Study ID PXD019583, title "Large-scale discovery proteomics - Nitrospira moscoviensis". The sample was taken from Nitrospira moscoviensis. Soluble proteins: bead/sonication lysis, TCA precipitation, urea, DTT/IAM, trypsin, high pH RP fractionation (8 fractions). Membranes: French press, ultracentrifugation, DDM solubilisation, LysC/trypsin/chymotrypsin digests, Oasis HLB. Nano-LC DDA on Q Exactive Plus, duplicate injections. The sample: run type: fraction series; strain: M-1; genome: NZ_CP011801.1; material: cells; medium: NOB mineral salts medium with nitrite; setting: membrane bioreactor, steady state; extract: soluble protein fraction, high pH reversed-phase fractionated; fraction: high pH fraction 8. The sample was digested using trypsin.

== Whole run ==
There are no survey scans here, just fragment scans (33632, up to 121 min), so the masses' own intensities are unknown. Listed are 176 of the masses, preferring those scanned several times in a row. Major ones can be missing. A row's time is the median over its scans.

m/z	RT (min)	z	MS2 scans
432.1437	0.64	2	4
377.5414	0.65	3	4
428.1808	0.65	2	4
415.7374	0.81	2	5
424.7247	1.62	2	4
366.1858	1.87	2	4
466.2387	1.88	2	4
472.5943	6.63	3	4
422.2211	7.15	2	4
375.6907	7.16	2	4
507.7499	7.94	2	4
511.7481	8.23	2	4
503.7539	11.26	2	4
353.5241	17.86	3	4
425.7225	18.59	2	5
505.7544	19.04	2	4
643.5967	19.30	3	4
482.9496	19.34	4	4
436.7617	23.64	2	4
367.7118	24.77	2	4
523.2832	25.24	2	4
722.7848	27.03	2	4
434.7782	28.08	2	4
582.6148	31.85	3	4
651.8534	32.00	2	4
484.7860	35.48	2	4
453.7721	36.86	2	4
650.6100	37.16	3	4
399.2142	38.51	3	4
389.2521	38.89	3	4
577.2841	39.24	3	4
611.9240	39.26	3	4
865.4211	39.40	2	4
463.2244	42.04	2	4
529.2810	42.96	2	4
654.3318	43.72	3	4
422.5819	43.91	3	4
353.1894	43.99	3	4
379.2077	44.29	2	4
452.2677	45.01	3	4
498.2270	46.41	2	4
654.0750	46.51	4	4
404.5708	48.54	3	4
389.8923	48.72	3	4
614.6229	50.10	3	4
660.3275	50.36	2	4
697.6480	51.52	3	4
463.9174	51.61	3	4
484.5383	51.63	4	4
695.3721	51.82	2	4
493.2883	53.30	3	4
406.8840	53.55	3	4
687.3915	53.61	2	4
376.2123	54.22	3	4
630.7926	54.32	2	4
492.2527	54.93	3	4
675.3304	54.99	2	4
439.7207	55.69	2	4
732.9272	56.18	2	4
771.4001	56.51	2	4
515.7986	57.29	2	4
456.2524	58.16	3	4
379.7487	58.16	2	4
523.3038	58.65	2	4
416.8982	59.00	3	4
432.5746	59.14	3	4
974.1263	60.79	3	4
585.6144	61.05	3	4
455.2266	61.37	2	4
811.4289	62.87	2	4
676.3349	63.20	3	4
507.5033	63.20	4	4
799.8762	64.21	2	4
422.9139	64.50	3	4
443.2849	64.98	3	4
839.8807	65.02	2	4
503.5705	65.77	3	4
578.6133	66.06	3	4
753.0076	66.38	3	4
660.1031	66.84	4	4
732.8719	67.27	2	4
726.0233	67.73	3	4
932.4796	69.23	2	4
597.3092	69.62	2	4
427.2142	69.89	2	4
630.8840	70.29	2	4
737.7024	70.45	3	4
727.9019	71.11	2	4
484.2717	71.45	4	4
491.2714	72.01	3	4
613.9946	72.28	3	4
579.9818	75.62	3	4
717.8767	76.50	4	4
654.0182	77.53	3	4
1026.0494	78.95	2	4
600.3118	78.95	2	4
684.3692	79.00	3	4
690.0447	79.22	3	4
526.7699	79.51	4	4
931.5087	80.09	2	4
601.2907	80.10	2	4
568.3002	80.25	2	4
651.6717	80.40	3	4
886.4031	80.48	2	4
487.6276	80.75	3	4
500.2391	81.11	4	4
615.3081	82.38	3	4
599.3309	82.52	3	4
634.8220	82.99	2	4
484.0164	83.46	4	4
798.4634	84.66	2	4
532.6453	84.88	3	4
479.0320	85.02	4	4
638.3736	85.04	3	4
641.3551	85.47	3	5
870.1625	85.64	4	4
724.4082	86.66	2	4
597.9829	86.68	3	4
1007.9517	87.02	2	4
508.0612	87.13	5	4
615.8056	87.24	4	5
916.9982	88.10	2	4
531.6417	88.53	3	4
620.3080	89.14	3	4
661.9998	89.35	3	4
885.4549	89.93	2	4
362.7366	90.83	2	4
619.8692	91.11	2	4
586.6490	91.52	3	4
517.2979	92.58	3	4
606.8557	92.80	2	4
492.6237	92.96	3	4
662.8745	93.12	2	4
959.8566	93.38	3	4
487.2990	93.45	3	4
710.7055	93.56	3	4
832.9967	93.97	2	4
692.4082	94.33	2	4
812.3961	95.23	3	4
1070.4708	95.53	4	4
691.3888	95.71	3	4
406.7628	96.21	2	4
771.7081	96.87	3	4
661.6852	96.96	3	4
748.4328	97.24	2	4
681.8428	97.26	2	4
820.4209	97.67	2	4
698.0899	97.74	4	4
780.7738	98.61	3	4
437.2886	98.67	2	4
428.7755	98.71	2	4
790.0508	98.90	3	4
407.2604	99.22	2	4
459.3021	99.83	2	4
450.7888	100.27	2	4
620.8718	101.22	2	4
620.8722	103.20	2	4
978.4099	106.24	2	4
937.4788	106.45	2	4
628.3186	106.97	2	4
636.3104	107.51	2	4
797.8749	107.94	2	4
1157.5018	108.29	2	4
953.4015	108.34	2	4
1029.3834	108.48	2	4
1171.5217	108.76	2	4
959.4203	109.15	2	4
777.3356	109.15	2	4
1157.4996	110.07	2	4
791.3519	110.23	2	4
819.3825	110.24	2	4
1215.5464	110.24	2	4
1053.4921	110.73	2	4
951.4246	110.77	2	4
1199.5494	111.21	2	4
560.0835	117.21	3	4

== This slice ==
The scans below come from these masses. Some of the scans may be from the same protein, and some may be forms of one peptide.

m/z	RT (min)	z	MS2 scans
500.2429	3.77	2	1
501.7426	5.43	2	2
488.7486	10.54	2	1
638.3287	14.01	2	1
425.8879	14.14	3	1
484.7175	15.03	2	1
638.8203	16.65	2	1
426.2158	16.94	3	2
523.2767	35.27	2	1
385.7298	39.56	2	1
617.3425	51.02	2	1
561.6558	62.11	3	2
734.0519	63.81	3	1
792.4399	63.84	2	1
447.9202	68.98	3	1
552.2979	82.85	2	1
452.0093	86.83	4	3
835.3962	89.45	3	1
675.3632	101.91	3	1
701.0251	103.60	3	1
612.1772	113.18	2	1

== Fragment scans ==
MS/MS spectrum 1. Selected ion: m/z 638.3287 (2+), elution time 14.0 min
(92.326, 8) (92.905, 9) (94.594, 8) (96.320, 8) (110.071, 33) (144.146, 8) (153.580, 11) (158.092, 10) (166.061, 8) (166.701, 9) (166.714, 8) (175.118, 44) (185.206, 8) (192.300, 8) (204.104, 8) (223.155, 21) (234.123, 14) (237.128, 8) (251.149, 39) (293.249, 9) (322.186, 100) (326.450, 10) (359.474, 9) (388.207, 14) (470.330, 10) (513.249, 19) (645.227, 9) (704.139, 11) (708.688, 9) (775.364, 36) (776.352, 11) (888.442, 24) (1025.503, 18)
Peptide: LHHISNGGLGDR
Match probability: 0.90
Protein: Acyloxyacyl hydrolase (NITMOv2_0088, A0A0K2G6P9)
Fragment ions: 110.071 = immonium H; 158.092 = y_1-NH3; 175.118 = y_1; 223.155 = a_2; 251.149 = b_2; 388.207 = b_3; 775.364 = y_8; 888.442 = y_9; 1025.503 = y_10

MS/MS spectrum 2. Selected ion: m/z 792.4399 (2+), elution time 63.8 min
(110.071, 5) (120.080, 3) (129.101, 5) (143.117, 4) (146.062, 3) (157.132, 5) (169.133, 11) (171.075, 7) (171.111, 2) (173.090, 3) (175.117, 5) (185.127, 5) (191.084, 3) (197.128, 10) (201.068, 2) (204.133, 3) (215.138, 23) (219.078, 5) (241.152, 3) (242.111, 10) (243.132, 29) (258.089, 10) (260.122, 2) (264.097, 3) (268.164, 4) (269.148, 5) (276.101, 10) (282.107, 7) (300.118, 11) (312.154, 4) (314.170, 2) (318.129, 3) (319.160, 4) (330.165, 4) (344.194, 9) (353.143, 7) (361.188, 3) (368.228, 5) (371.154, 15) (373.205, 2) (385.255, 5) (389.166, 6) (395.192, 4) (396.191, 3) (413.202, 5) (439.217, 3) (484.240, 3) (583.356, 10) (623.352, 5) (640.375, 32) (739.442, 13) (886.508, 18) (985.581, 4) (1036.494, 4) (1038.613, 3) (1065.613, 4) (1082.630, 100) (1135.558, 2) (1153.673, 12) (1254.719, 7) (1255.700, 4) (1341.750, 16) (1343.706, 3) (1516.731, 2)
Peptide: IESTAPVFVGPTPLR
Match probability: 0.99
Protein: Aminopeptidase (NITMOv2_0271, A0A0K2G701)
Fragment ions: 120.080 = immonium F; 169.133 = internal PV-CO; 173.090 = internal TA; 175.117 = y_1; 197.128 = internal PV; 215.138 = a_2; 242.111 = internal STA-H2O; 243.132 = b_2; 260.122 = internal STA; 268.164 = internal APV; 300.118 = internal EST-H2O; 312.154 = b_3-H2O; 318.129 = internal EST; 330.165 = b_3; 344.194 = internal PVF; 368.228 = y_3-NH3; 385.255 = y_3; 389.166 = internal ESTA; 413.202 = b_4-H2O; 484.240 = b_5-H2O; 583.356 = y_5; 623.352 = y_6-NH3; 640.375 = y_6; 739.442 = y_7; 886.508 = y_8; 985.581 = y_9; 1065.613 = y_10-NH3; 1082.630 = y_10; 1153.673 = y_11; 1254.719 = y_12; 1341.750 = y_13

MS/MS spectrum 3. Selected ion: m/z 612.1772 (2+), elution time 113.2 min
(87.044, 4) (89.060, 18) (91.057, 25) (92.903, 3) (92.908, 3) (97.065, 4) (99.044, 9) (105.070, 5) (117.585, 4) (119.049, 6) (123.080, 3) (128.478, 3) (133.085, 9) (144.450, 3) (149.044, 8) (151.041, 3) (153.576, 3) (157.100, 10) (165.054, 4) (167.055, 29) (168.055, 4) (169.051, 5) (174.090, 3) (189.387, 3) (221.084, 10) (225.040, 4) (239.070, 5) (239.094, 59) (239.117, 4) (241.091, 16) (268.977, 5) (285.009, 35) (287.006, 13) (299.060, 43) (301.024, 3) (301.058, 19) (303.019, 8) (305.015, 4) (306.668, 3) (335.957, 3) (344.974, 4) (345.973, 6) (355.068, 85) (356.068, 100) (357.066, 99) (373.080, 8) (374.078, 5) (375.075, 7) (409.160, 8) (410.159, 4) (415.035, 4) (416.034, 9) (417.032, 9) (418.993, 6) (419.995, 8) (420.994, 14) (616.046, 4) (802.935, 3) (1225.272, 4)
Peptide: no reliable match

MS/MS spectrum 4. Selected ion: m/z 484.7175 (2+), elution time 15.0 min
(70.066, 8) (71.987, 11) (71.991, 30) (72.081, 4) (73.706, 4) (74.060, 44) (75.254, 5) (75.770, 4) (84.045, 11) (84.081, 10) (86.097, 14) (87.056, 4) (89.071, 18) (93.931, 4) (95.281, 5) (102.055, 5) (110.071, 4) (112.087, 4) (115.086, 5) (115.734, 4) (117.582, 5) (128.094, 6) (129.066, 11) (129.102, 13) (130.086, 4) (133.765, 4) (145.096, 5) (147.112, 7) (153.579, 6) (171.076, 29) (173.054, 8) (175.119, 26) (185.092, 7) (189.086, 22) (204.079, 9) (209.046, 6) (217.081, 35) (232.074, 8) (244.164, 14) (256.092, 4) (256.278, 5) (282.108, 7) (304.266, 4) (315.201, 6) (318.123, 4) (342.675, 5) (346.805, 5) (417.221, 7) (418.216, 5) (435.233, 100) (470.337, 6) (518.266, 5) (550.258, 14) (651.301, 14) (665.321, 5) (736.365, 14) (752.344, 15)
Peptide: TDTTDPYR
Match probability: 0.99
Protein: Sirohydrochlorin cobaltochelatase (NITMOv2_0146, A0A0K2G6I7)
Fragment ions: 70.066 = immonium P; 74.060 = a_1; 112.087 = immonium R-NH3; 175.119 = y_1; 189.086 = a_2; 217.081 = b_2; 318.123 = b_3; 417.221 = y_3-H2O; 435.233 = y_3; 550.258 = y_4; 651.301 = y_5; 752.344 = y_6

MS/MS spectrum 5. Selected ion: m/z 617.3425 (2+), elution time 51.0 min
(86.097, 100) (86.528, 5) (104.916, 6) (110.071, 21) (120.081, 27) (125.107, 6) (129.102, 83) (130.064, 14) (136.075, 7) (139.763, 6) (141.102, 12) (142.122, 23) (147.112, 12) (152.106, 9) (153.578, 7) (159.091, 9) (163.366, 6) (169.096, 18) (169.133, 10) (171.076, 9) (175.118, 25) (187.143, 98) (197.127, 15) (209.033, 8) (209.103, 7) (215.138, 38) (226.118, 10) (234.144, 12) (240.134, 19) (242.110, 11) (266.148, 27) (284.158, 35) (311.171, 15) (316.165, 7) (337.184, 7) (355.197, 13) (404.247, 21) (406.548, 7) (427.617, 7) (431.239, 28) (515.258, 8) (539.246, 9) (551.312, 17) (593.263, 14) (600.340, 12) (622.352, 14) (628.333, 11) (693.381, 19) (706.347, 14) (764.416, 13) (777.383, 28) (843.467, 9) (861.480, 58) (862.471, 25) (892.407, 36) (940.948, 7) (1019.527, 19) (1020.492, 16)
Peptide: LTSAPAAAFGLSK
Match probability: 0.99
Protein: Dihydroorotase (pyrC, A0A0K2GFT9)
Fragment ions: 86.097 = immonium L/I; 120.081 = immonium F; 129.102 = y_1-H2O; 141.102 = internal AP-CO; 147.112 = y_1; 169.096 = internal AP; 187.143 = a_2; 197.127 = b_2-H2O; 215.138 = b_2; 234.144 = y_2; 240.134 = internal APA; 284.158 = b_3-H2O; 311.171 = internal APAA; 355.197 = b_4-H2O; 404.247 = y_4; 431.239 = y_9^2; 515.258 = internal PAAAFG; 551.312 = y_5; 622.352 = y_6; 693.381 = y_7; 764.416 = y_8; 843.467 = y_9-H2O; 861.480 = y_9; 1019.527 = y_11

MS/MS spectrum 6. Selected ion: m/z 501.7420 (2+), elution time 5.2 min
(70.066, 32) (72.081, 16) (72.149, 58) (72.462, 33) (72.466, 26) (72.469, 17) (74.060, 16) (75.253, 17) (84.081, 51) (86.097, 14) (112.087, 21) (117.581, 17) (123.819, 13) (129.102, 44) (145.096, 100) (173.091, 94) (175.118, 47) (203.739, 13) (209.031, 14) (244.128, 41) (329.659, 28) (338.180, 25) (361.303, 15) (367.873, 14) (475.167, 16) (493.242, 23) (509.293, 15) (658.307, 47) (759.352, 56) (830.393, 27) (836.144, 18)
Peptide: TAATPQEER
Match probability: 0.95
Protein: Aminopeptidase (NITMOv2_0271, A0A0K2G701)
Fragment ions: 70.066 = immonium P; 74.060 = a_1; 112.087 = immonium R-NH3; 145.096 = a_2; 173.091 = b_2; 175.118 = y_1; 244.128 = b_3; 329.659 = y_5^2; 658.307 = y_5; 759.352 = y_6; 830.393 = y_7

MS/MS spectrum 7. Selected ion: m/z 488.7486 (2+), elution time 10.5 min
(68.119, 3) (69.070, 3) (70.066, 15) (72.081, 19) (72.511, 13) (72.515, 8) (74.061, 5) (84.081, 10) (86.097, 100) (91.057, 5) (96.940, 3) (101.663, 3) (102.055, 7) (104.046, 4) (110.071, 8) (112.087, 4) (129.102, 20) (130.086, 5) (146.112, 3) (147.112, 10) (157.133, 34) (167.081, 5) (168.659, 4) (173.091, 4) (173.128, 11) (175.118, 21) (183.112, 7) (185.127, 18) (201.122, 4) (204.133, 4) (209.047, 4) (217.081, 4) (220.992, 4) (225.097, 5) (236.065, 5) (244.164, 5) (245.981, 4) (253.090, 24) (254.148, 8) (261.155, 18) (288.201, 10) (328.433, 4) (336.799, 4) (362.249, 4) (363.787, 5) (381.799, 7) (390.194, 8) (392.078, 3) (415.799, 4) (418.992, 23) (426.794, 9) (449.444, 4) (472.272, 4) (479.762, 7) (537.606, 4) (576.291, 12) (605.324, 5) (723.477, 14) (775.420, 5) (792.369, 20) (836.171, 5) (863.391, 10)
Peptide: IASESVEGGK
Match probability: 0.99
Protein: Aminopeptidase (NITMOv2_0271, A0A0K2G701)
Fragment ions: 72.081 = immonium V; 84.081 = immonium K-NH3; 86.097 = immonium L/I; 102.055 = immonium E; 129.102 = y_1-H2O; 130.086 = y_1-NH3; 147.112 = y_1; 157.133 = a_2; 185.127 = b_2; 204.133 = y_2; 217.081 = internal SE; 244.164 = a_3; 254.148 = b_3-H2O; 261.155 = y_3; 390.194 = y_4; 576.291 = y_6; 792.369 = y_8; 863.391 = y_9

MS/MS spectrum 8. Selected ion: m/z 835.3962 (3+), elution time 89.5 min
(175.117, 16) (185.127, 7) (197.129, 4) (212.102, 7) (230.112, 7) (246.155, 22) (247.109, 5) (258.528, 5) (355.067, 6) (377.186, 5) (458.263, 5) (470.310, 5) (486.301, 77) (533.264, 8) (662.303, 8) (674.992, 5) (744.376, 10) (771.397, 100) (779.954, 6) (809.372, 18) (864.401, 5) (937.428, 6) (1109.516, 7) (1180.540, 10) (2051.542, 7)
Peptide: STYTDLAGATQTIAATQFEATDAR with an M+1 precursor
Match probability: 0.60
Not ruled out: STYTDLAGATQ(+0.98)TIAATQFEATDAR (confidence 0.30)
Either deamidation, or the instrument picked a heavier isotope.
Protein: Aminopeptidase (NITMOv2_0271, A0A0K2G701)
Fragment ions for the leading candidate: 175.117 = y_1; 212.102 = internal GAT-H2O; 230.112 = internal GAT; 246.155 = y_2; 533.264 = y_5; 662.303 = y_6; 809.372 = b_8; 937.428 = y_8; 1109.516 = b_11; 1180.540 = y_11

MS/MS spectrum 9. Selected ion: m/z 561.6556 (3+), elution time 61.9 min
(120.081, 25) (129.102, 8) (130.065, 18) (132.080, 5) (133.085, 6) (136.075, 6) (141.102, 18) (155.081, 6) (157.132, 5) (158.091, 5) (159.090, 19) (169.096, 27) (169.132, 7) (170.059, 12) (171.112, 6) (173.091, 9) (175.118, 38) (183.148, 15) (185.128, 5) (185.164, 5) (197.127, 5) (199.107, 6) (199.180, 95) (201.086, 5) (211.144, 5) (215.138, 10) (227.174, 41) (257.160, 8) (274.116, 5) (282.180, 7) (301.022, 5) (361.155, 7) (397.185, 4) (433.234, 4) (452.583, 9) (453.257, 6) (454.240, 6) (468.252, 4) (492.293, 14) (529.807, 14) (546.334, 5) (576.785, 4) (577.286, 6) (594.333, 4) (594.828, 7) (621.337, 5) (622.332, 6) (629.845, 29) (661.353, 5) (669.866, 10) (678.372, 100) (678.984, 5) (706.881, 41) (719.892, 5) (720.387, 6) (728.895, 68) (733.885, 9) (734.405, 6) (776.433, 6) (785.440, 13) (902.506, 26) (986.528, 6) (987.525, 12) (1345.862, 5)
Peptide: IITPAERPALEAFVR
Match probability: 0.99
Protein: Aminopeptidase (NITMOv2_0271, A0A0K2G701)
Fragment ions: 120.081 = immonium F; 141.102 = internal PA-CO; 157.132 = internal AL-CO; 158.091 = y_1-NH3; 169.096 = internal PA; 171.112 = internal TP-CO; 173.091 = internal AE-CO; 175.118 = y_1; 185.128 = internal AL; 197.127 = internal IT-H2O; 199.107 = internal TP; 199.180 = a_2; 201.086 = internal AE; 215.138 = internal IT; 227.174 = b_2; 257.160 = y_2-NH3; 282.180 = internal PAL; 452.583 = y_12^3; 454.240 = internal PAER; 492.293 = y_4; 529.807 = y_9^2; 594.333 = y_10^2; 621.337 = y_5; 622.332 = internal PAERPA; 629.845 = y_11^2; 669.866 = y_12-NH3^2; 678.372 = y_12^2; 719.892 = y_13-H2O^2; 720.387 = y_13-NH3^2; 728.895 = y_13^2; 776.433 = y_14-H2O^2; 785.440 = y_14^2; 902.506 = y_8

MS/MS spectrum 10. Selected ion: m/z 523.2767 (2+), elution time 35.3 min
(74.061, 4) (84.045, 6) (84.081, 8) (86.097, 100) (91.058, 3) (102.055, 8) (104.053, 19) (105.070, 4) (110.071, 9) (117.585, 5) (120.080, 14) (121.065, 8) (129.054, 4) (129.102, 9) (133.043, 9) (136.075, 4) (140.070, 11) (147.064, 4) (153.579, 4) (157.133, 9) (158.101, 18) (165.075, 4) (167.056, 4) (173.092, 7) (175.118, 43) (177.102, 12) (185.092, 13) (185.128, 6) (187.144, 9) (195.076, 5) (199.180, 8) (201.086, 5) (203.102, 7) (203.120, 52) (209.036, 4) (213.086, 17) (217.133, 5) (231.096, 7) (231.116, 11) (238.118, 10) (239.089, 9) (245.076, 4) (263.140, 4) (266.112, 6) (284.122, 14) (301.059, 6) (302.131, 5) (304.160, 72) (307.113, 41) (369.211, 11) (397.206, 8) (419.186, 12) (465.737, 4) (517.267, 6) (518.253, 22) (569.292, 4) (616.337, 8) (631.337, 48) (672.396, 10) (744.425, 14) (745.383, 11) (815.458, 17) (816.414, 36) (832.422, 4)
Peptide: ETALLVDER
Match probability: 0.99
Protein: Aminopeptidase (NITMOv2_0271, A0A0K2G701)
Fragment ions: 74.061 = immonium T; 84.045 = immonium E-H2O; 86.097 = immonium L/I; 102.055 = a_1; 157.133 = internal AL-CO; 173.092 = internal TA; 175.118 = y_1; 185.128 = internal AL; 203.102 = a_2; 213.086 = b_2-H2O; 231.096 = b_2; 245.076 = internal DE; 284.122 = b_3-H2O; 302.131 = b_3; 304.160 = y_2; 397.206 = b_4-H2O; 419.186 = y_3; 518.253 = y_4; 631.337 = y_5; 744.425 = y_6; 815.458 = y_7

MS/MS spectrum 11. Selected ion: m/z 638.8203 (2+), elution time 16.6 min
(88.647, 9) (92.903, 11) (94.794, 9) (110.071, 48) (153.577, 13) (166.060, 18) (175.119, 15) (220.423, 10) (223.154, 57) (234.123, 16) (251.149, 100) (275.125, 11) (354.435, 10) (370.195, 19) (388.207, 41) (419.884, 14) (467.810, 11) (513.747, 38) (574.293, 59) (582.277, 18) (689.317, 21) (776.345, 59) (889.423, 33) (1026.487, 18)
Against scan 1, this peptide measures about 0.98 Da heavier. Recurring here: scan 1's b_2, b_3 and y_1. Moved by the same mass: scan 1's y_8 to 776.345, y_9 to 889.423, y_10 to 1026.487.
Peptide: LHHISN(+0.98)GGLGDR
Match probability: 0.99
Protein: Acyloxyacyl hydrolase (NITMOv2_0088, A0A0K2G6P9)
Fragment ions: 110.071 = immonium H; 175.119 = y_1; 223.154 = a_2; 251.149 = b_2; 275.125 = internal HH; 370.195 = b_3-H2O; 388.207 = b_3; 513.747 = y_10^2; 574.293 = y_6; 582.277 = y_11^2; 689.317 = y_7; 776.345 = y_8; 889.423 = y_9; 1026.487 = y_10

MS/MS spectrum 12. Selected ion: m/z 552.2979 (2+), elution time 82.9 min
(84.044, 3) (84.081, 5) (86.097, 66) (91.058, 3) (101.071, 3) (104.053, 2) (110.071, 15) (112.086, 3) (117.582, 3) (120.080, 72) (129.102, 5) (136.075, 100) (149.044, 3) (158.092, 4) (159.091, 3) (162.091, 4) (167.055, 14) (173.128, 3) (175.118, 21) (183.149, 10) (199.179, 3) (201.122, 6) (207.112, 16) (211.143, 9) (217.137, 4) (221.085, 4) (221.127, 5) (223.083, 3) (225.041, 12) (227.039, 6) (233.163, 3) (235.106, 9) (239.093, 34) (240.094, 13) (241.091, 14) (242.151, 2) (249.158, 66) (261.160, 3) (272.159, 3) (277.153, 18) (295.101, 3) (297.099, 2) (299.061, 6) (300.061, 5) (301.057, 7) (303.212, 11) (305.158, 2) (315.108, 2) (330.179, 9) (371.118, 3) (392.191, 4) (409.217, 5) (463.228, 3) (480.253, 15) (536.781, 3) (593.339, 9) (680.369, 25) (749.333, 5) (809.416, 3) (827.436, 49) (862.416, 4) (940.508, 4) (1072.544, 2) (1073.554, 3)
Peptide: YLFSLASFR
Match probability: 0.99
Protein: Aminopeptidase (NITMOv2_0271, A0A0K2G701)
Fragment ions: 86.097 = immonium L/I; 112.086 = immonium R-NH3; 120.080 = immonium F; 136.075 = immonium Y; 158.092 = y_1-NH3; 173.128 = internal SL-CO; 175.118 = y_1; 201.122 = internal SL; 207.112 = internal FS-CO; 233.163 = internal LF-CO; 235.106 = internal FS; 249.158 = a_2; 261.160 = internal LF; 272.159 = internal SLA; 277.153 = b_2; 305.158 = y_2-NH3; 392.191 = y_3-NH3; 409.217 = y_3; 463.228 = y_4-NH3; 480.253 = y_4; 593.339 = y_5; 680.369 = y_6; 827.436 = y_7

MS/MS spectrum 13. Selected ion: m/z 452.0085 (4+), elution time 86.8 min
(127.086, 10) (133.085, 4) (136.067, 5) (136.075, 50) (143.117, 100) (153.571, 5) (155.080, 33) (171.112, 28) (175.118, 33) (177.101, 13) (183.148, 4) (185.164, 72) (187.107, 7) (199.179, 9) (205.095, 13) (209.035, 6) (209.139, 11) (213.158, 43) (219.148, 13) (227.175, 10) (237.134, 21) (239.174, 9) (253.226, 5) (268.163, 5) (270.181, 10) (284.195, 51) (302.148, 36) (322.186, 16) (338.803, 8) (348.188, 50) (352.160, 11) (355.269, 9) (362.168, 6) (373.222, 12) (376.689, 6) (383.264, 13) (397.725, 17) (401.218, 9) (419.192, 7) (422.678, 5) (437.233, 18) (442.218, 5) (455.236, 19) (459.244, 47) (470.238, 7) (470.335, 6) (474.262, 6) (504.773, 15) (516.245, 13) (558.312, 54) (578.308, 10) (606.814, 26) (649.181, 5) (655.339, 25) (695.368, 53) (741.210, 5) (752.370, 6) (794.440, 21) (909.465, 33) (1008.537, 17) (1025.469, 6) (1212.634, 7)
Peptide: GLLVLPGFVDVHVHFR
Match probability: 0.99
Protein: Dihydroorotase (pyrC, A0A0K2GFT9)
Fragment ions: 127.086 = internal PG-CO; 143.117 = a_2; 155.080 = internal PG; 171.112 = b_2; 175.118 = y_1; 177.101 = internal GF-CO; 185.164 = internal LV-CO; 199.179 = internal LL-CO; 205.095 = internal GF; 209.139 = internal VH-CO; 213.158 = internal LV; 227.175 = internal LL; 237.134 = internal VH; 268.163 = internal LPG; 284.195 = b_3; 302.148 = internal PGF; 322.186 = y_2; 348.188 = y_5^2; 352.160 = internal DVH; 355.269 = a_4; 362.168 = internal FVD; 383.264 = b_4; 397.725 = y_6^2; 401.218 = internal PGFV; 419.192 = internal GFVD; 437.233 = y_11^3; 442.218 = y_3-NH3; 455.236 = y_7^2; 459.244 = y_3; 504.773 = y_8^2; 516.245 = internal PGFVD; 558.312 = y_4; 578.308 = y_9^2; 606.814 = y_10^2; 655.339 = y_11^2; 695.368 = y_5; 794.440 = y_6; 909.465 = y_7; 1008.537 = y_8; 1212.634 = y_10

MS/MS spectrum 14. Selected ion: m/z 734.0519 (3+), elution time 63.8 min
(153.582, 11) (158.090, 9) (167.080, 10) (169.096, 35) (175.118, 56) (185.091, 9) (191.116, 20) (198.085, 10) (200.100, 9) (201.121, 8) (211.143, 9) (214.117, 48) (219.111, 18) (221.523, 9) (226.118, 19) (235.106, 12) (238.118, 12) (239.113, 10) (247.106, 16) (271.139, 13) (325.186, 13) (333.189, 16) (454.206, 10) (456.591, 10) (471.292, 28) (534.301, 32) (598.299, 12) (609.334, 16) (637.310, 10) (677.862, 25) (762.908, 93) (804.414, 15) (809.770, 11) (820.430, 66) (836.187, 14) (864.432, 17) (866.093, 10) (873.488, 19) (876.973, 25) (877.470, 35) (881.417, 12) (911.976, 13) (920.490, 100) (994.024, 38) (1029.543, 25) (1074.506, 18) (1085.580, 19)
Peptide: AAAFSLDGLHSTRPIEYPVR
Match probability: 0.99
Protein: Aminopeptidase (NITMOv2_0271, A0A0K2G701)
Fragment ions: 158.090 = y_1-NH3; 175.118 = y_1; 191.116 = internal AF-CO; 211.143 = internal PI; 214.117 = b_3; 219.111 = internal AF; 235.106 = internal FS; 534.301 = y_4; 609.334 = y_10^2; 677.862 = y_11^2; 762.908 = y_13^2; 820.430 = y_14^2; 873.488 = y_7; 876.973 = y_15^2; 877.470 = y_15^2 13C; 911.976 = y_16-NH3^2; 920.490 = y_16^2; 994.024 = y_17^2; 1029.543 = y_18^2

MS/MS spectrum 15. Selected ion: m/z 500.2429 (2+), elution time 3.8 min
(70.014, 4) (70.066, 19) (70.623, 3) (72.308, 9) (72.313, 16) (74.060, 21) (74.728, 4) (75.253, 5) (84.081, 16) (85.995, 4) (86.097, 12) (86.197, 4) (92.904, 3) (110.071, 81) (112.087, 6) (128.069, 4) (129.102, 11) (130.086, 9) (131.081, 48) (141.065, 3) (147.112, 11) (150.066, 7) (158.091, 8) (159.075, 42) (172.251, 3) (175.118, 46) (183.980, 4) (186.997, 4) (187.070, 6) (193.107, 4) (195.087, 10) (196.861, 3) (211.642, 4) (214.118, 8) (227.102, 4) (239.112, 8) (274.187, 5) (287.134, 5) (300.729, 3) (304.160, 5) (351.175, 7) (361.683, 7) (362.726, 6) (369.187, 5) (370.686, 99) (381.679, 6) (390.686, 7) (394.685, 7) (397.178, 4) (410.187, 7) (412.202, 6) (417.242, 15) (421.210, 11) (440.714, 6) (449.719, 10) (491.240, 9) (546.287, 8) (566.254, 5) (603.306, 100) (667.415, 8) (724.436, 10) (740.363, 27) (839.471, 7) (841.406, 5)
Peptide: TGTHGELER
Match probability: 0.99
Protein: Aminopeptidase (NITMOv2_0271, A0A0K2G701)
Fragment ions: 74.060 = a_1; 86.097 = immonium L/I; 110.071 = immonium H; 112.087 = immonium R-NH3; 131.081 = a_2; 141.065 = b_2-H2O; 158.091 = y_1-NH3; 159.075 = b_2; 175.118 = y_1; 187.070 = internal GE; 195.087 = internal HG; 239.112 = internal TH; 287.134 = y_2-NH3; 304.160 = y_2; 361.683 = y_6-H2O^2; 369.187 = a_4; 370.686 = y_6^2; 397.178 = b_4; 412.202 = y_7-H2O^2; 417.242 = y_3; 421.210 = y_7^2; 440.714 = y_8-H2O^2; 449.719 = y_8^2; 491.240 = precursor-H2O^2; 546.287 = y_4; 603.306 = y_5; 740.363 = y_6; 841.406 = y_7

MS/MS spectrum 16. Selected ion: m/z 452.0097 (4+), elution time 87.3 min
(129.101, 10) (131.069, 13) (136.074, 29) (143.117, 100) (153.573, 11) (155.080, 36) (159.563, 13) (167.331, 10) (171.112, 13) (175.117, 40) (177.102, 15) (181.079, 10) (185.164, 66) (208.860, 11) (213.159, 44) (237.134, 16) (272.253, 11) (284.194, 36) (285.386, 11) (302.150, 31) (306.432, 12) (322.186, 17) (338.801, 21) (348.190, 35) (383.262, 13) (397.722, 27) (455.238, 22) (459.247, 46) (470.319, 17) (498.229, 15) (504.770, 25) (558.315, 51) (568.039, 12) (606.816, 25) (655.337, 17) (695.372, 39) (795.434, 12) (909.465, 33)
The same precursor as scan 13 and at about the same time. Shared peaks include that scan's y_5, y_5^2, y_6^2, y_7, y_7^2, y_8^2, y_10^2 and y_11^2.
Peptide: GLLVLPGFVDVHVHFR
Match probability: 0.99
Protein: Dihydroorotase (pyrC, A0A0K2GFT9)
Fragment ions: 143.117 = a_2; 155.080 = internal PG; 171.112 = b_2; 175.117 = y_1; 185.164 = internal LV-CO; 213.159 = internal LV; 237.134 = internal VH; 284.194 = b_3; 302.150 = internal PGF; 322.186 = y_2; 348.190 = y_5^2; 383.262 = b_4; 397.722 = y_6^2; 455.238 = y_7^2; 459.247 = y_3; 504.770 = y_8^2; 558.315 = y_4; 606.816 = y_10^2; 655.337 = y_11^2; 695.372 = y_5; 909.465 = y_7

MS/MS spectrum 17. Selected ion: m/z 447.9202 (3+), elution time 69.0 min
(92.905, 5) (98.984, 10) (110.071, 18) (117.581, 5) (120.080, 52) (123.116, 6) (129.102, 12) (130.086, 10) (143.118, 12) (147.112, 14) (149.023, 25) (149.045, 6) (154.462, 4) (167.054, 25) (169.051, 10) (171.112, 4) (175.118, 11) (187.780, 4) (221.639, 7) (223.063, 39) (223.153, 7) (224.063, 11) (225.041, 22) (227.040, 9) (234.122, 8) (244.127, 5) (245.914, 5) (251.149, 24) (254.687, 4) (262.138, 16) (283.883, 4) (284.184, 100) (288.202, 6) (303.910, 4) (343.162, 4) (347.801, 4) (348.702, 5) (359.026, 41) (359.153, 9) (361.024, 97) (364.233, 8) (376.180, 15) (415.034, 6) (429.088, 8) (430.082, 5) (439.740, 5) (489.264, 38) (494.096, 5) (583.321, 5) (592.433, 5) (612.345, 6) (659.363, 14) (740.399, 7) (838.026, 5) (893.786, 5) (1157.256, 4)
Peptide: LHLTFAGILNDK
Match probability: 0.99
Protein: Aminopeptidase (NITMOv2_0271, A0A0K2G701)
Fragment ions: 110.071 = immonium H; 120.080 = immonium F; 129.102 = y_1-H2O; 130.086 = y_1-NH3; 147.112 = y_1; 223.153 = a_2; 244.127 = y_2-H2O; 251.149 = b_2; 262.138 = y_2; 343.162 = internal LND; 359.153 = y_3-NH3; 364.233 = b_3; 376.180 = y_3; 489.264 = y_4; 612.345 = b_5; 659.363 = y_6; 740.399 = b_7

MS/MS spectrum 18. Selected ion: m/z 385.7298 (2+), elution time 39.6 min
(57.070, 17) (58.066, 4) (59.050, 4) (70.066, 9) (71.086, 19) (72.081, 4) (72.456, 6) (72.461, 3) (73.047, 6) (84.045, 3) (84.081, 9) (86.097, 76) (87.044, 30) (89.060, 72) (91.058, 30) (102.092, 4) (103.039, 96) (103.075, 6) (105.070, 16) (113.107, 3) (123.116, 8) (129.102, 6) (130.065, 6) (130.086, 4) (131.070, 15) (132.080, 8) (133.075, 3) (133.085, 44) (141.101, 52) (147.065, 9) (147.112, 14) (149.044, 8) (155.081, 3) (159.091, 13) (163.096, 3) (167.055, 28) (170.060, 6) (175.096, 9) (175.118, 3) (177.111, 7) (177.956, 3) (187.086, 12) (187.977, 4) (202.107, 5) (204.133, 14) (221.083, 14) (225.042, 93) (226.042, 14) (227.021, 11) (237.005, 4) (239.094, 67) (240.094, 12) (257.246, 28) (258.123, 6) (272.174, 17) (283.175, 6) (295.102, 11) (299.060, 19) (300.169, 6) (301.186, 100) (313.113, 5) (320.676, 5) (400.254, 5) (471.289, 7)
Peptide: LWAVPGK
Match probability: 0.99
Protein: Aminopeptidase (NITMOv2_0271, A0A0K2G701)
Fragment ions: 70.066 = immonium P; 72.081 = immonium V; 84.081 = immonium K-NH3; 86.097 = immonium L/I; 129.102 = y_1-H2O; 130.086 = y_1-NH3; 147.112 = y_1; 159.091 = immonium W; 204.133 = y_2; 272.174 = a_2; 283.175 = y_3-H2O; 300.169 = b_2; 301.186 = y_3; 320.676 = y_6-NH3^2; 400.254 = y_4; 471.289 = y_5

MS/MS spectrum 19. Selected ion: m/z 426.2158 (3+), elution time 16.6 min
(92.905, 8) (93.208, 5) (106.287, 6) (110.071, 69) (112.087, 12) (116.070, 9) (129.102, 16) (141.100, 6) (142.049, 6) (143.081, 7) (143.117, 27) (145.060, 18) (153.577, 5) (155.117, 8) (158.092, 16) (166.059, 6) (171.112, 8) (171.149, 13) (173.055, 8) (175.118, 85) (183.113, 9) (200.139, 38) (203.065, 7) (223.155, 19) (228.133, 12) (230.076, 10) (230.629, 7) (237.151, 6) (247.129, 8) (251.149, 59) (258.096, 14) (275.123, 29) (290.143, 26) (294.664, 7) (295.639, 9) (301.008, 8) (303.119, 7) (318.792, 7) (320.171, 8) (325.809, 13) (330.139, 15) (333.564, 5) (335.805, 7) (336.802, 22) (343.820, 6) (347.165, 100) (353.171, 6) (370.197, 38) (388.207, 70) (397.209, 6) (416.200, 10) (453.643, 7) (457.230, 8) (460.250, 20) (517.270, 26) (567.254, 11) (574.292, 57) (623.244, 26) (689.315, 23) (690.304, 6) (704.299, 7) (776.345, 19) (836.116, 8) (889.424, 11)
Same neutral mass as scan 11, in a different charge state and at about the same time. The peaks in common include that scan's b_2, b_3, y_1, y_6, y_7, y_8 and y_9.
Peptide: LHHISN(+0.98)GGLGDR
Match probability: 0.99
Protein: Acyloxyacyl hydrolase (NITMOv2_0088, A0A0K2G6P9)
Fragment ions: 110.071 = immonium H; 112.087 = immonium R-NH3; 143.117 = internal GL-CO; 145.060 = internal N(+0.98)G-CO; 158.092 = y_1-NH3; 171.112 = internal GL; 173.055 = internal N(+0.98)G; 175.118 = y_1; 203.065 = internal SN(+0.98); 223.155 = a_2; 228.133 = internal GGL; 230.076 = internal N(+0.98)GG; 230.629 = y_4^2; 247.129 = internal HH-CO; 251.149 = b_2; 275.123 = internal HH; 290.143 = y_2; 294.664 = b_5^2; 330.139 = y_3-NH3; 347.165 = y_3; 370.197 = b_3-H2O; 388.207 = b_3; 457.230 = b_9-NH3^2; 460.250 = y_4; 517.270 = y_5; 574.292 = y_6; 689.315 = y_7; 776.345 = y_8; 889.424 = y_9

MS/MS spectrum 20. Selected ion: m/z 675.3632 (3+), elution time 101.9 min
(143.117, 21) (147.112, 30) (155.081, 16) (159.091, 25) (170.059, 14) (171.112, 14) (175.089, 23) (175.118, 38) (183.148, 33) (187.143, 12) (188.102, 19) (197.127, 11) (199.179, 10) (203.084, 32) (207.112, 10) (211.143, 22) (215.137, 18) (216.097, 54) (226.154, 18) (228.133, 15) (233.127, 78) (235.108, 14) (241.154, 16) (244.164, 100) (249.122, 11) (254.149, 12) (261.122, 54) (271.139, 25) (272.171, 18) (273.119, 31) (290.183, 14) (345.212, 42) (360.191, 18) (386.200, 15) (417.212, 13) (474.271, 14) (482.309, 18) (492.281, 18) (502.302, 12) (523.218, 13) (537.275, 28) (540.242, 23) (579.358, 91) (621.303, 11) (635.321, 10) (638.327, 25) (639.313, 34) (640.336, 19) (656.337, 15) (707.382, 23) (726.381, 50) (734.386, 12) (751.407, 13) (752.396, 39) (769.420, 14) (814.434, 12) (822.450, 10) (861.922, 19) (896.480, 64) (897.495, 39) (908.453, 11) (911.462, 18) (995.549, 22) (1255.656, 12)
Peptide: NTGINGVLPYVGISFFTPK
Match probability: 0.99
Protein: Acyloxyacyl hydrolase (NITMOv2_0088, A0A0K2G6P9)
Fragment ions: 143.117 = internal GI-CO; 147.112 = y_1; 171.112 = internal GI; 183.148 = internal LP-CO; 188.102 = a_2; 207.112 = internal SF-CO; 211.143 = internal LP; 216.097 = b_2; 226.154 = y_2-H2O; 228.133 = internal IN; 233.127 = internal PY-CO; 235.108 = internal SF; 244.164 = y_2; 249.122 = internal FT; 261.122 = internal PY; 271.139 = internal NGV; 273.119 = b_3; 345.212 = y_3; 360.191 = internal PYV; 386.200 = b_4; 417.212 = internal PYVG; 474.271 = y_4-H2O; 492.281 = y_4; 540.242 = b_6-NH3; 638.327 = b_7-H2O; 639.313 = b_7-NH3; 656.337 = b_7; 726.381 = y_6; 751.407 = b_8-H2O; 752.396 = b_8-NH3; 769.420 = b_8; 822.450 = y_7-NH3; 896.480 = y_8; 995.549 = y_9; 1255.656 = y_11

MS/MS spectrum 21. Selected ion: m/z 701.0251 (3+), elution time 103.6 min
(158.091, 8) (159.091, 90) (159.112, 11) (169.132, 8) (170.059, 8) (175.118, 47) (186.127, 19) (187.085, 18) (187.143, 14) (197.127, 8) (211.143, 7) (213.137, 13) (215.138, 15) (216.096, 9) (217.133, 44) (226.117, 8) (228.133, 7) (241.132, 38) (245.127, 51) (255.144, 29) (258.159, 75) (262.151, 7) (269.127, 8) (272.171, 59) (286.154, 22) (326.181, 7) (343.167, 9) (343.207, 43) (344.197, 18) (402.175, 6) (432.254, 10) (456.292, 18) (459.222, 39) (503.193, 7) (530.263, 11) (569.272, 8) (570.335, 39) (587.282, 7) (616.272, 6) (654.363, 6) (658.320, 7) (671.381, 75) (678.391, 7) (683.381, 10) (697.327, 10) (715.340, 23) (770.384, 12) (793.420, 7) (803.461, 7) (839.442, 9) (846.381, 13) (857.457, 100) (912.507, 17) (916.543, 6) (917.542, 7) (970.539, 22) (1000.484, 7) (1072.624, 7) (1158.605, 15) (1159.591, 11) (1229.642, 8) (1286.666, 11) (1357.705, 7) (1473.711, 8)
Peptide: WVPFVDAGAGMIWTNLAPR
Match probability: 0.99
Protein: Acyloxyacyl hydrolase (NITMOv2_0088, A0A0K2G6P9)
Fragment ions: 158.091 = y_1-NH3; 159.091 = immonium W; 169.132 = internal VP-CO; 175.118 = y_1; 197.127 = internal VP; 216.096 = internal TN; 217.133 = internal PF-CO; 228.133 = internal NL; 245.127 = internal PF; 255.144 = y_2-NH3; 258.159 = a_2; 272.171 = y_2; 286.154 = b_2; 326.181 = y_3-NH3; 343.207 = y_3; 344.197 = internal VPF; 402.175 = internal WTN; 456.292 = y_4; 459.222 = internal PFVD; 530.263 = internal PFVDA; 570.335 = y_5; 587.282 = internal PFVDAG; 671.381 = y_6; 839.442 = y_7-H2O; 857.457 = y_7; 970.539 = y_8; 1000.484 = b_10; 1158.605 = y_10; 1229.642 = y_11; 1286.666 = y_12; 1357.705 = y_13

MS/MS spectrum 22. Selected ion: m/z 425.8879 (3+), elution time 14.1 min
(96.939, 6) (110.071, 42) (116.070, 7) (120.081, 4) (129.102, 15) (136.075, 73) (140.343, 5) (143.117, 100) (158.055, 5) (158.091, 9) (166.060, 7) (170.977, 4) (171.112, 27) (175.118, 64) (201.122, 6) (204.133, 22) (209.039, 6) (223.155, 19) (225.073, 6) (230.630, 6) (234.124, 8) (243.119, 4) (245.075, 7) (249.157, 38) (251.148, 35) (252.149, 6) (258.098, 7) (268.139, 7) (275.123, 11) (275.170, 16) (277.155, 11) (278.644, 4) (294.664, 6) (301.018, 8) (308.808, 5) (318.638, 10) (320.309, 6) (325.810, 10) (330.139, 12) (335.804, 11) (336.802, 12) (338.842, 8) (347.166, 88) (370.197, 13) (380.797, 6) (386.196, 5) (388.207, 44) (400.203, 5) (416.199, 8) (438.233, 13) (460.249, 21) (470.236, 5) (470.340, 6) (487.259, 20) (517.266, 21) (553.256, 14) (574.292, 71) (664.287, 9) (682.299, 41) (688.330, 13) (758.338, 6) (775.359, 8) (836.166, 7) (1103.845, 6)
Same neutral mass as scan 1, in a different charge state and at about the same time. The peaks in common include that scan's b_2, b_3, y_1 and y_8.
Peptide: LHHISNGGLGDR
Match probability: 0.99
Protein: Acyloxyacyl hydrolase (NITMOv2_0088, A0A0K2G6P9)
Fragment ions: 110.071 = immonium H; 158.091 = y_1-NH3; 175.118 = y_1; 201.122 = internal IS; 223.155 = a_2; 230.630 = y_4^2; 251.148 = b_2; 275.123 = internal HH; 278.644 = y_6-H2O^2; 294.664 = b_5^2; 330.139 = y_3-NH3; 347.166 = y_3; 370.197 = b_3-H2O; 388.207 = b_3; 460.249 = y_4; 517.266 = y_5; 574.292 = y_6; 688.330 = y_7; 758.338 = y_8-NH3; 775.359 = y_8
Probable second peptide in the scan: AVEDYAGK, 2+, precursor 426.71. Ions: 171.112 = b_2; 204.133 = y_2; 275.170 = y_3; 438.233 = y_4; 553.256 = y_5; 682.299 = y_6

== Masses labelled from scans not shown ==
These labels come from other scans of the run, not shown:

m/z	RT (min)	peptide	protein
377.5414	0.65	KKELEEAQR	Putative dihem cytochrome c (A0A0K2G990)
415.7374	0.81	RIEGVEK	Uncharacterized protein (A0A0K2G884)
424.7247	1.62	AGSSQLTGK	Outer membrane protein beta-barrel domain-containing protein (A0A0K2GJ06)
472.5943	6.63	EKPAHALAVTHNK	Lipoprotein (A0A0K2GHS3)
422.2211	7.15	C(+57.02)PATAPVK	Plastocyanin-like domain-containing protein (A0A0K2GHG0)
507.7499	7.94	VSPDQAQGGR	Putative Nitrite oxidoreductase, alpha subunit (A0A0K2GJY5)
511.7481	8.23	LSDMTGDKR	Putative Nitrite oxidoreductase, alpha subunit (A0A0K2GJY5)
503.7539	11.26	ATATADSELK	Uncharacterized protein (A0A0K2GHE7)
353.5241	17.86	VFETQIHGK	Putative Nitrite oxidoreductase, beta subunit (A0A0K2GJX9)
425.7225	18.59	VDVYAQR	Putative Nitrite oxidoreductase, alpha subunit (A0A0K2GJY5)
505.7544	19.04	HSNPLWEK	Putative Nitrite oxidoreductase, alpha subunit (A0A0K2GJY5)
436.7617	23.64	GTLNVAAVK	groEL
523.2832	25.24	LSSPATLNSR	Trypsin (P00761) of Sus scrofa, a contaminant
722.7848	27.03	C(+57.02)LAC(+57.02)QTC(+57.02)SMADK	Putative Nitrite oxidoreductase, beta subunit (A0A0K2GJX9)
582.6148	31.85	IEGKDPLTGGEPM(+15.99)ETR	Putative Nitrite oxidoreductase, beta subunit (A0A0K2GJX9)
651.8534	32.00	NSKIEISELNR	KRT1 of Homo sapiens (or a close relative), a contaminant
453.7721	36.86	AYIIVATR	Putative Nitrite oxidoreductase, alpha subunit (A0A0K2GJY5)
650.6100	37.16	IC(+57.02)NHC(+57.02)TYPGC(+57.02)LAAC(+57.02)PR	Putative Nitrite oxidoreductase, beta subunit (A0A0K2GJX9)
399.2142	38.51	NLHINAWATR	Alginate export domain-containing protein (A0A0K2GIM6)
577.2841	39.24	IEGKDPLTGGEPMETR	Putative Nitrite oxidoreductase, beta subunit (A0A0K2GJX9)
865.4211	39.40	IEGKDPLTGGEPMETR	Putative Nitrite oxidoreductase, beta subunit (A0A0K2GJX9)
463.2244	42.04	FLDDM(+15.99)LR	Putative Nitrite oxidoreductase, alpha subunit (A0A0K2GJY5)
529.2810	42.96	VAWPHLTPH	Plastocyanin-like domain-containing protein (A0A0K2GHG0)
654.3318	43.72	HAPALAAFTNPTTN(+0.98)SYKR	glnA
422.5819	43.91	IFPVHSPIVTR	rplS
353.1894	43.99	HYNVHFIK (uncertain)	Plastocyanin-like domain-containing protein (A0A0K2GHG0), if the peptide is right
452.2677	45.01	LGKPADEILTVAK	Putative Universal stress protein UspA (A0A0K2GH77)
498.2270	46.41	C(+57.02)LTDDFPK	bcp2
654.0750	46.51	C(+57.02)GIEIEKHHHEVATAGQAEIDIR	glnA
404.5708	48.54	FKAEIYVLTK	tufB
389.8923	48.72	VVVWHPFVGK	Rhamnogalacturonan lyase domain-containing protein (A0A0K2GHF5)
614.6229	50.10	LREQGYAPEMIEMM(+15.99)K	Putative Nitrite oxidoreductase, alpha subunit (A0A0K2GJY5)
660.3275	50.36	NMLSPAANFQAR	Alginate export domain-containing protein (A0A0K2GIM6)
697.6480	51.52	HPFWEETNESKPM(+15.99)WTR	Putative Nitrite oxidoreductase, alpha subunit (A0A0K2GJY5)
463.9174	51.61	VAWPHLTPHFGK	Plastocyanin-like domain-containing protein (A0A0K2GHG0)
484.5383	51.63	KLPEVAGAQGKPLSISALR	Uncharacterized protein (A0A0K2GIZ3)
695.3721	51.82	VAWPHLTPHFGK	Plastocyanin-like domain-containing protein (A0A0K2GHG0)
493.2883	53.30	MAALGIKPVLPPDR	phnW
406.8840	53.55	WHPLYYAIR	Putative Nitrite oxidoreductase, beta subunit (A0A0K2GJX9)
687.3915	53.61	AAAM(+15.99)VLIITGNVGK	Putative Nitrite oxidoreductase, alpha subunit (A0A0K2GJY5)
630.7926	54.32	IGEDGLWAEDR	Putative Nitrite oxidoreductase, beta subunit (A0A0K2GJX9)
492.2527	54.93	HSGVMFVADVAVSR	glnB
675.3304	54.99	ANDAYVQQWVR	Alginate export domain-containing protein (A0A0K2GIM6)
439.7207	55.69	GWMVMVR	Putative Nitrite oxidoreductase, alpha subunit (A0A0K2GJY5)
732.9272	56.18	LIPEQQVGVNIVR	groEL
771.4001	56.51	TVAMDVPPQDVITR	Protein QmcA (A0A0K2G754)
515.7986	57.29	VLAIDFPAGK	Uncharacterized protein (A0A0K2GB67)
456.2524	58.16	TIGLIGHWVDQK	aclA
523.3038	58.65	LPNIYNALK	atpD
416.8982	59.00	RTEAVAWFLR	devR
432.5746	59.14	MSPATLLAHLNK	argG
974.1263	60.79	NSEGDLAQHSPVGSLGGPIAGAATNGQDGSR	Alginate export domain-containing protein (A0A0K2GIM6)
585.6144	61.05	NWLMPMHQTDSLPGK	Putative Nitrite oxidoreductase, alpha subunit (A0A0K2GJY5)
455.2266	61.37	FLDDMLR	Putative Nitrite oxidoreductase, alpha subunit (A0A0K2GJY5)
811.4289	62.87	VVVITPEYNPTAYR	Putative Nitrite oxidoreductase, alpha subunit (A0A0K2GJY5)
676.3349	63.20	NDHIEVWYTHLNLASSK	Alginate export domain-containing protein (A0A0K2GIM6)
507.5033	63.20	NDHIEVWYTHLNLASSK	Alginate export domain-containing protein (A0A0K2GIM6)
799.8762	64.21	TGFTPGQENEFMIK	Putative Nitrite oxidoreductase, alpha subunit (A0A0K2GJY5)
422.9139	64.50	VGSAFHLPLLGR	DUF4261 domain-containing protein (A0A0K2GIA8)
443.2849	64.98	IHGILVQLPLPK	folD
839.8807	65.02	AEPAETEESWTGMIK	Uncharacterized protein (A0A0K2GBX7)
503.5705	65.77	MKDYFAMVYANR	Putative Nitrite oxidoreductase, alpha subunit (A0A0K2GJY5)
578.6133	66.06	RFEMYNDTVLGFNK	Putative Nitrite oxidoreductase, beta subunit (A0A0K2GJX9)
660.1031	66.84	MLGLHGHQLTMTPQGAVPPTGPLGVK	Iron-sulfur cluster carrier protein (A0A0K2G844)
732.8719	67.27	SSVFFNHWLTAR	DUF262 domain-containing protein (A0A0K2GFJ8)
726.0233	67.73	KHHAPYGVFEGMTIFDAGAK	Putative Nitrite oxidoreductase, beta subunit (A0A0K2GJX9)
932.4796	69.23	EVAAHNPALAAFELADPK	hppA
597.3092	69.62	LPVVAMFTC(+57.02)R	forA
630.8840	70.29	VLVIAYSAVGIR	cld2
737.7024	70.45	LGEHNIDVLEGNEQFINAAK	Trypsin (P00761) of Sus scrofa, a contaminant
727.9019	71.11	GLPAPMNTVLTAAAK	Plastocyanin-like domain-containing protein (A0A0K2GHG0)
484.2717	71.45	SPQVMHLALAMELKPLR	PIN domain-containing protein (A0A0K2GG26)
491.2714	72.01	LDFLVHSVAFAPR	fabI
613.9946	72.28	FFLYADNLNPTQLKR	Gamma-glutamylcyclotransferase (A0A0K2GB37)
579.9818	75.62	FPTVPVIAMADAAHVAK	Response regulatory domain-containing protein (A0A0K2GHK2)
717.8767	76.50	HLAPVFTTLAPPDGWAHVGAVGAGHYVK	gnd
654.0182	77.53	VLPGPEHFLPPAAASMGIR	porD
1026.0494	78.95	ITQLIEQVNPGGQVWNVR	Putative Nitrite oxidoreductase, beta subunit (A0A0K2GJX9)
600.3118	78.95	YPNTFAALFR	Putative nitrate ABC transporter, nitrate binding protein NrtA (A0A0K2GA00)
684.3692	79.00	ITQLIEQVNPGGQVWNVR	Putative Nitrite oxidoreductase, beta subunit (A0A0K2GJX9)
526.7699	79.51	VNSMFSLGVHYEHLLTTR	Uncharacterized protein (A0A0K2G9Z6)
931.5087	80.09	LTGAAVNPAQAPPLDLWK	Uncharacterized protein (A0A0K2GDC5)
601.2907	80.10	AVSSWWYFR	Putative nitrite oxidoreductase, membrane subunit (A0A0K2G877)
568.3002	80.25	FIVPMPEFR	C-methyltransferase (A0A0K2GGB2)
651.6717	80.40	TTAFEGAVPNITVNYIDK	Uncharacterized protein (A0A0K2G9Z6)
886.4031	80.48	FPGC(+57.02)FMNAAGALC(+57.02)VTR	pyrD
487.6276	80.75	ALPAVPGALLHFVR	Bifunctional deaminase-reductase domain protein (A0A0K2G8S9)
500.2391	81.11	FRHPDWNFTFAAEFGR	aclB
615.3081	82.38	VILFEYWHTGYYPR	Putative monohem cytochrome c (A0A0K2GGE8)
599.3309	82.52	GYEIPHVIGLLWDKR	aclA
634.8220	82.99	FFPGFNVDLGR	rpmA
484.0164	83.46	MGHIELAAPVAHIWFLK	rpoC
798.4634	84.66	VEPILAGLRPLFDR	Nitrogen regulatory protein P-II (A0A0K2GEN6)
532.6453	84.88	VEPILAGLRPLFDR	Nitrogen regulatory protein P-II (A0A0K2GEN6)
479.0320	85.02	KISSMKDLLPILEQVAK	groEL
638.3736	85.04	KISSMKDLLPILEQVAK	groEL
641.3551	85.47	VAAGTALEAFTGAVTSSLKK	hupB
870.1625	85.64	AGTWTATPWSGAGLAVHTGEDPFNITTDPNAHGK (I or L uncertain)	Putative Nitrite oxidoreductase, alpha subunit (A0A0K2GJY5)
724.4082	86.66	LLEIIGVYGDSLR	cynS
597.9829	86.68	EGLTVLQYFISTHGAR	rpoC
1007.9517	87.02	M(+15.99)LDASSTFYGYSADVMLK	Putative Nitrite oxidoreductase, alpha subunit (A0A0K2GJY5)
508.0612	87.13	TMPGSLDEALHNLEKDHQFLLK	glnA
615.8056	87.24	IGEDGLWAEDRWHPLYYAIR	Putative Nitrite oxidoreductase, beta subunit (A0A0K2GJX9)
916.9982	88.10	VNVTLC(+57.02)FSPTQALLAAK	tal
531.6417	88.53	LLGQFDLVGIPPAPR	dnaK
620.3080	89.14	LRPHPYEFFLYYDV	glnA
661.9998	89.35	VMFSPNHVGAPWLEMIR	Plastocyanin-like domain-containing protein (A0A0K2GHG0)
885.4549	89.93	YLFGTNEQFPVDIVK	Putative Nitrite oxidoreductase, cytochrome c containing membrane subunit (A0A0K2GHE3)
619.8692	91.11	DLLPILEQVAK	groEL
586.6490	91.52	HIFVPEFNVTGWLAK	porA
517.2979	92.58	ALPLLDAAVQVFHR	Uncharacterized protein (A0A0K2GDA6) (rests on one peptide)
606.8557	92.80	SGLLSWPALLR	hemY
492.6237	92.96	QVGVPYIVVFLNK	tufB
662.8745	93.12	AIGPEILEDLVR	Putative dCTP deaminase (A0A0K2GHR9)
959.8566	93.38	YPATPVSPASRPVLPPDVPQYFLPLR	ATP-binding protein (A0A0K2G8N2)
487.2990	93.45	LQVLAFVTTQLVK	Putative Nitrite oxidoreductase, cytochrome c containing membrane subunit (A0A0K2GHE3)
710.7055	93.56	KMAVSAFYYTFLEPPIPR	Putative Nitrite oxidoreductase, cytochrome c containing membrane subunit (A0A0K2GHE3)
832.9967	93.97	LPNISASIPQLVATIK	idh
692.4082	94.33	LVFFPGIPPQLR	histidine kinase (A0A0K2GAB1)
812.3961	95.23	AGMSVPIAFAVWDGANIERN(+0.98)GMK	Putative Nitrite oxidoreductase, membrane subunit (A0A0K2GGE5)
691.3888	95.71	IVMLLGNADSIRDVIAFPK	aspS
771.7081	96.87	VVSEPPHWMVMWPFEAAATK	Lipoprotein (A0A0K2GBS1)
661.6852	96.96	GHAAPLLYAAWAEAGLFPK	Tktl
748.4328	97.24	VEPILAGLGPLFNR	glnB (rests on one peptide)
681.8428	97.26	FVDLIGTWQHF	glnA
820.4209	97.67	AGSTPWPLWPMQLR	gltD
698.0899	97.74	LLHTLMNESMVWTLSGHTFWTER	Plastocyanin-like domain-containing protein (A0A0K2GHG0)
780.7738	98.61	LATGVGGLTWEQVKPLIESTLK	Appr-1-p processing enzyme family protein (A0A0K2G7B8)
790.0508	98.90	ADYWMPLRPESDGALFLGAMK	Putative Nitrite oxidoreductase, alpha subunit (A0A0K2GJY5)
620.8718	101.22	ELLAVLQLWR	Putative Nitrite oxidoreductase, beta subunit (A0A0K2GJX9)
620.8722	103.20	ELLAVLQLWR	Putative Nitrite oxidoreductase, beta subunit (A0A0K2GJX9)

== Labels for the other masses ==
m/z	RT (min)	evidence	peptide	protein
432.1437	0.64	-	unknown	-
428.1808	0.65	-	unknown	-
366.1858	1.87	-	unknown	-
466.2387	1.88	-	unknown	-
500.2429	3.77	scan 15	TGTHGELER	Aminopeptidase (A0A0K2G701)
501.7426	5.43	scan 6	TAATPQEER	Aminopeptidase (A0A0K2G701)
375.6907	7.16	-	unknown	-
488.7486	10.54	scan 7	IASESVEGGK	Aminopeptidase (A0A0K2G701)
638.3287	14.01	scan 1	LHHISNGGLGDR	Acyloxyacyl hydrolase (A0A0K2G6P9)
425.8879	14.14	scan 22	LHHISNGGLGDR	Acyloxyacyl hydrolase (A0A0K2G6P9)
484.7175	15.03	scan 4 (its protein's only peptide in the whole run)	TDTTDPYR	Sirohydrochlorin cobaltochelatase (A0A0K2G6I7) (rests on one peptide)
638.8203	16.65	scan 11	LHHISN(+0.98)GGLGDR	Acyloxyacyl hydrolase (A0A0K2G6P9)
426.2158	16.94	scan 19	LHHISN(+0.98)GGLGDR	Acyloxyacyl hydrolase (A0A0K2G6P9)
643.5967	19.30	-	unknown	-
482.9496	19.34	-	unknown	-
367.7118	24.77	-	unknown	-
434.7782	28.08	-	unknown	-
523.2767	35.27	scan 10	ETALLVDER	Aminopeptidase (A0A0K2G701)
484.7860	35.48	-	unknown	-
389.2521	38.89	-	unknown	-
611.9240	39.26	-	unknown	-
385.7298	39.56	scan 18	LWAVPGK	Aminopeptidase (A0A0K2G701)
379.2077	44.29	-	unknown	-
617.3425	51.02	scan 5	LTSAPAAAFGLSK	pyrC
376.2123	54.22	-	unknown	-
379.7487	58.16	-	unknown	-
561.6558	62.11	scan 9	IITPAERPALEAFVR	Aminopeptidase (A0A0K2G701)
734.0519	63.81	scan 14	AAAFSLDGLHSTRPIEYPVR	Aminopeptidase (A0A0K2G701)
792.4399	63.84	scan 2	IESTAPVFVGPTPLR	Aminopeptidase (A0A0K2G701)
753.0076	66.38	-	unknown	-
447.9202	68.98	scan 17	LHLTFAGILNDK	Aminopeptidase (A0A0K2G701)
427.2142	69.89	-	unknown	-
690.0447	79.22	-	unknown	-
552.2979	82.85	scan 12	YLFSLASFR	Aminopeptidase (A0A0K2G701)
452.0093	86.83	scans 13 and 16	GLLVLPGFVDVHVHFR	pyrC
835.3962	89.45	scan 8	STYTDLAGATQTIAATQFEATDAR with an M+1 precursor (uncertain)	Aminopeptidase (A0A0K2G701)
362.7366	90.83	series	probably a PEG-type polymer or detergent, in a series with steps of C2H4O	-
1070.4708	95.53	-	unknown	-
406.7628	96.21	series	probably a PEG-type polymer or detergent, in a series with steps of C2H4O	-
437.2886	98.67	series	probably a PEG-type polymer or detergent, in a series with steps of C2H4O	-
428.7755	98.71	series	probably a PEG-type polymer or detergent, in a series with steps of C2H4O	-
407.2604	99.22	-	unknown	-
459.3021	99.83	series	probably a PEG-type polymer or detergent, in a series with steps of C2H4O	-
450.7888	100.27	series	probably a PEG-type polymer or detergent, in a series with steps of C2H4O	-
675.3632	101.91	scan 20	NTGINGVLPYVGISFFTPK	Acyloxyacyl hydrolase (A0A0K2G6P9)
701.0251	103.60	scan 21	WVPFVDAGAGMIWTNLAPR	Acyloxyacyl hydrolase (A0A0K2G6P9)
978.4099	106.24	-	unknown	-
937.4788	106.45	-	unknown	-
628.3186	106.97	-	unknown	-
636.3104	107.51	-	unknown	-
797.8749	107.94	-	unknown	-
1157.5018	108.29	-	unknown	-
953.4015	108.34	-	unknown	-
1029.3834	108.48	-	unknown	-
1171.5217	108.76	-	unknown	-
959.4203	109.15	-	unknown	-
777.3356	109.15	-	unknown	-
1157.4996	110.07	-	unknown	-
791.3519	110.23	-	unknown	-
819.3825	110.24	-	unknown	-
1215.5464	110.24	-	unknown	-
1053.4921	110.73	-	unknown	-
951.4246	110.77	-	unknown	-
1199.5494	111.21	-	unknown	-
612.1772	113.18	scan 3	unknown	-
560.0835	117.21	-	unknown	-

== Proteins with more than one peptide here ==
- Scans 1, 11, 19, 20, 21 and 22: 3 peptides of Acyloxyacyl hydrolase (NITMOv2_0088, A0A0K2G6P9). These scans cover residues 129-147 and 181-211 of its 213 residues.
- Scans 2, 6, 7, 8, 9, 10, 12, 14, 15, 17 and 18: 11 peptides of Aminopeptidase (NITMOv2_0271, A0A0K2G701). These scans cover residues 148-159, 166-189, 222-231, 254-275, 329-346, 405-424, 658-672, 762-770 and 772-780 of its 901 residues.
- Scans 5, 13 and 16: 2 peptides of Dihydroorotase (pyrC, A0A0K2GFT9). These scans cover residues 49-64 and 353-365 of its 428 residues.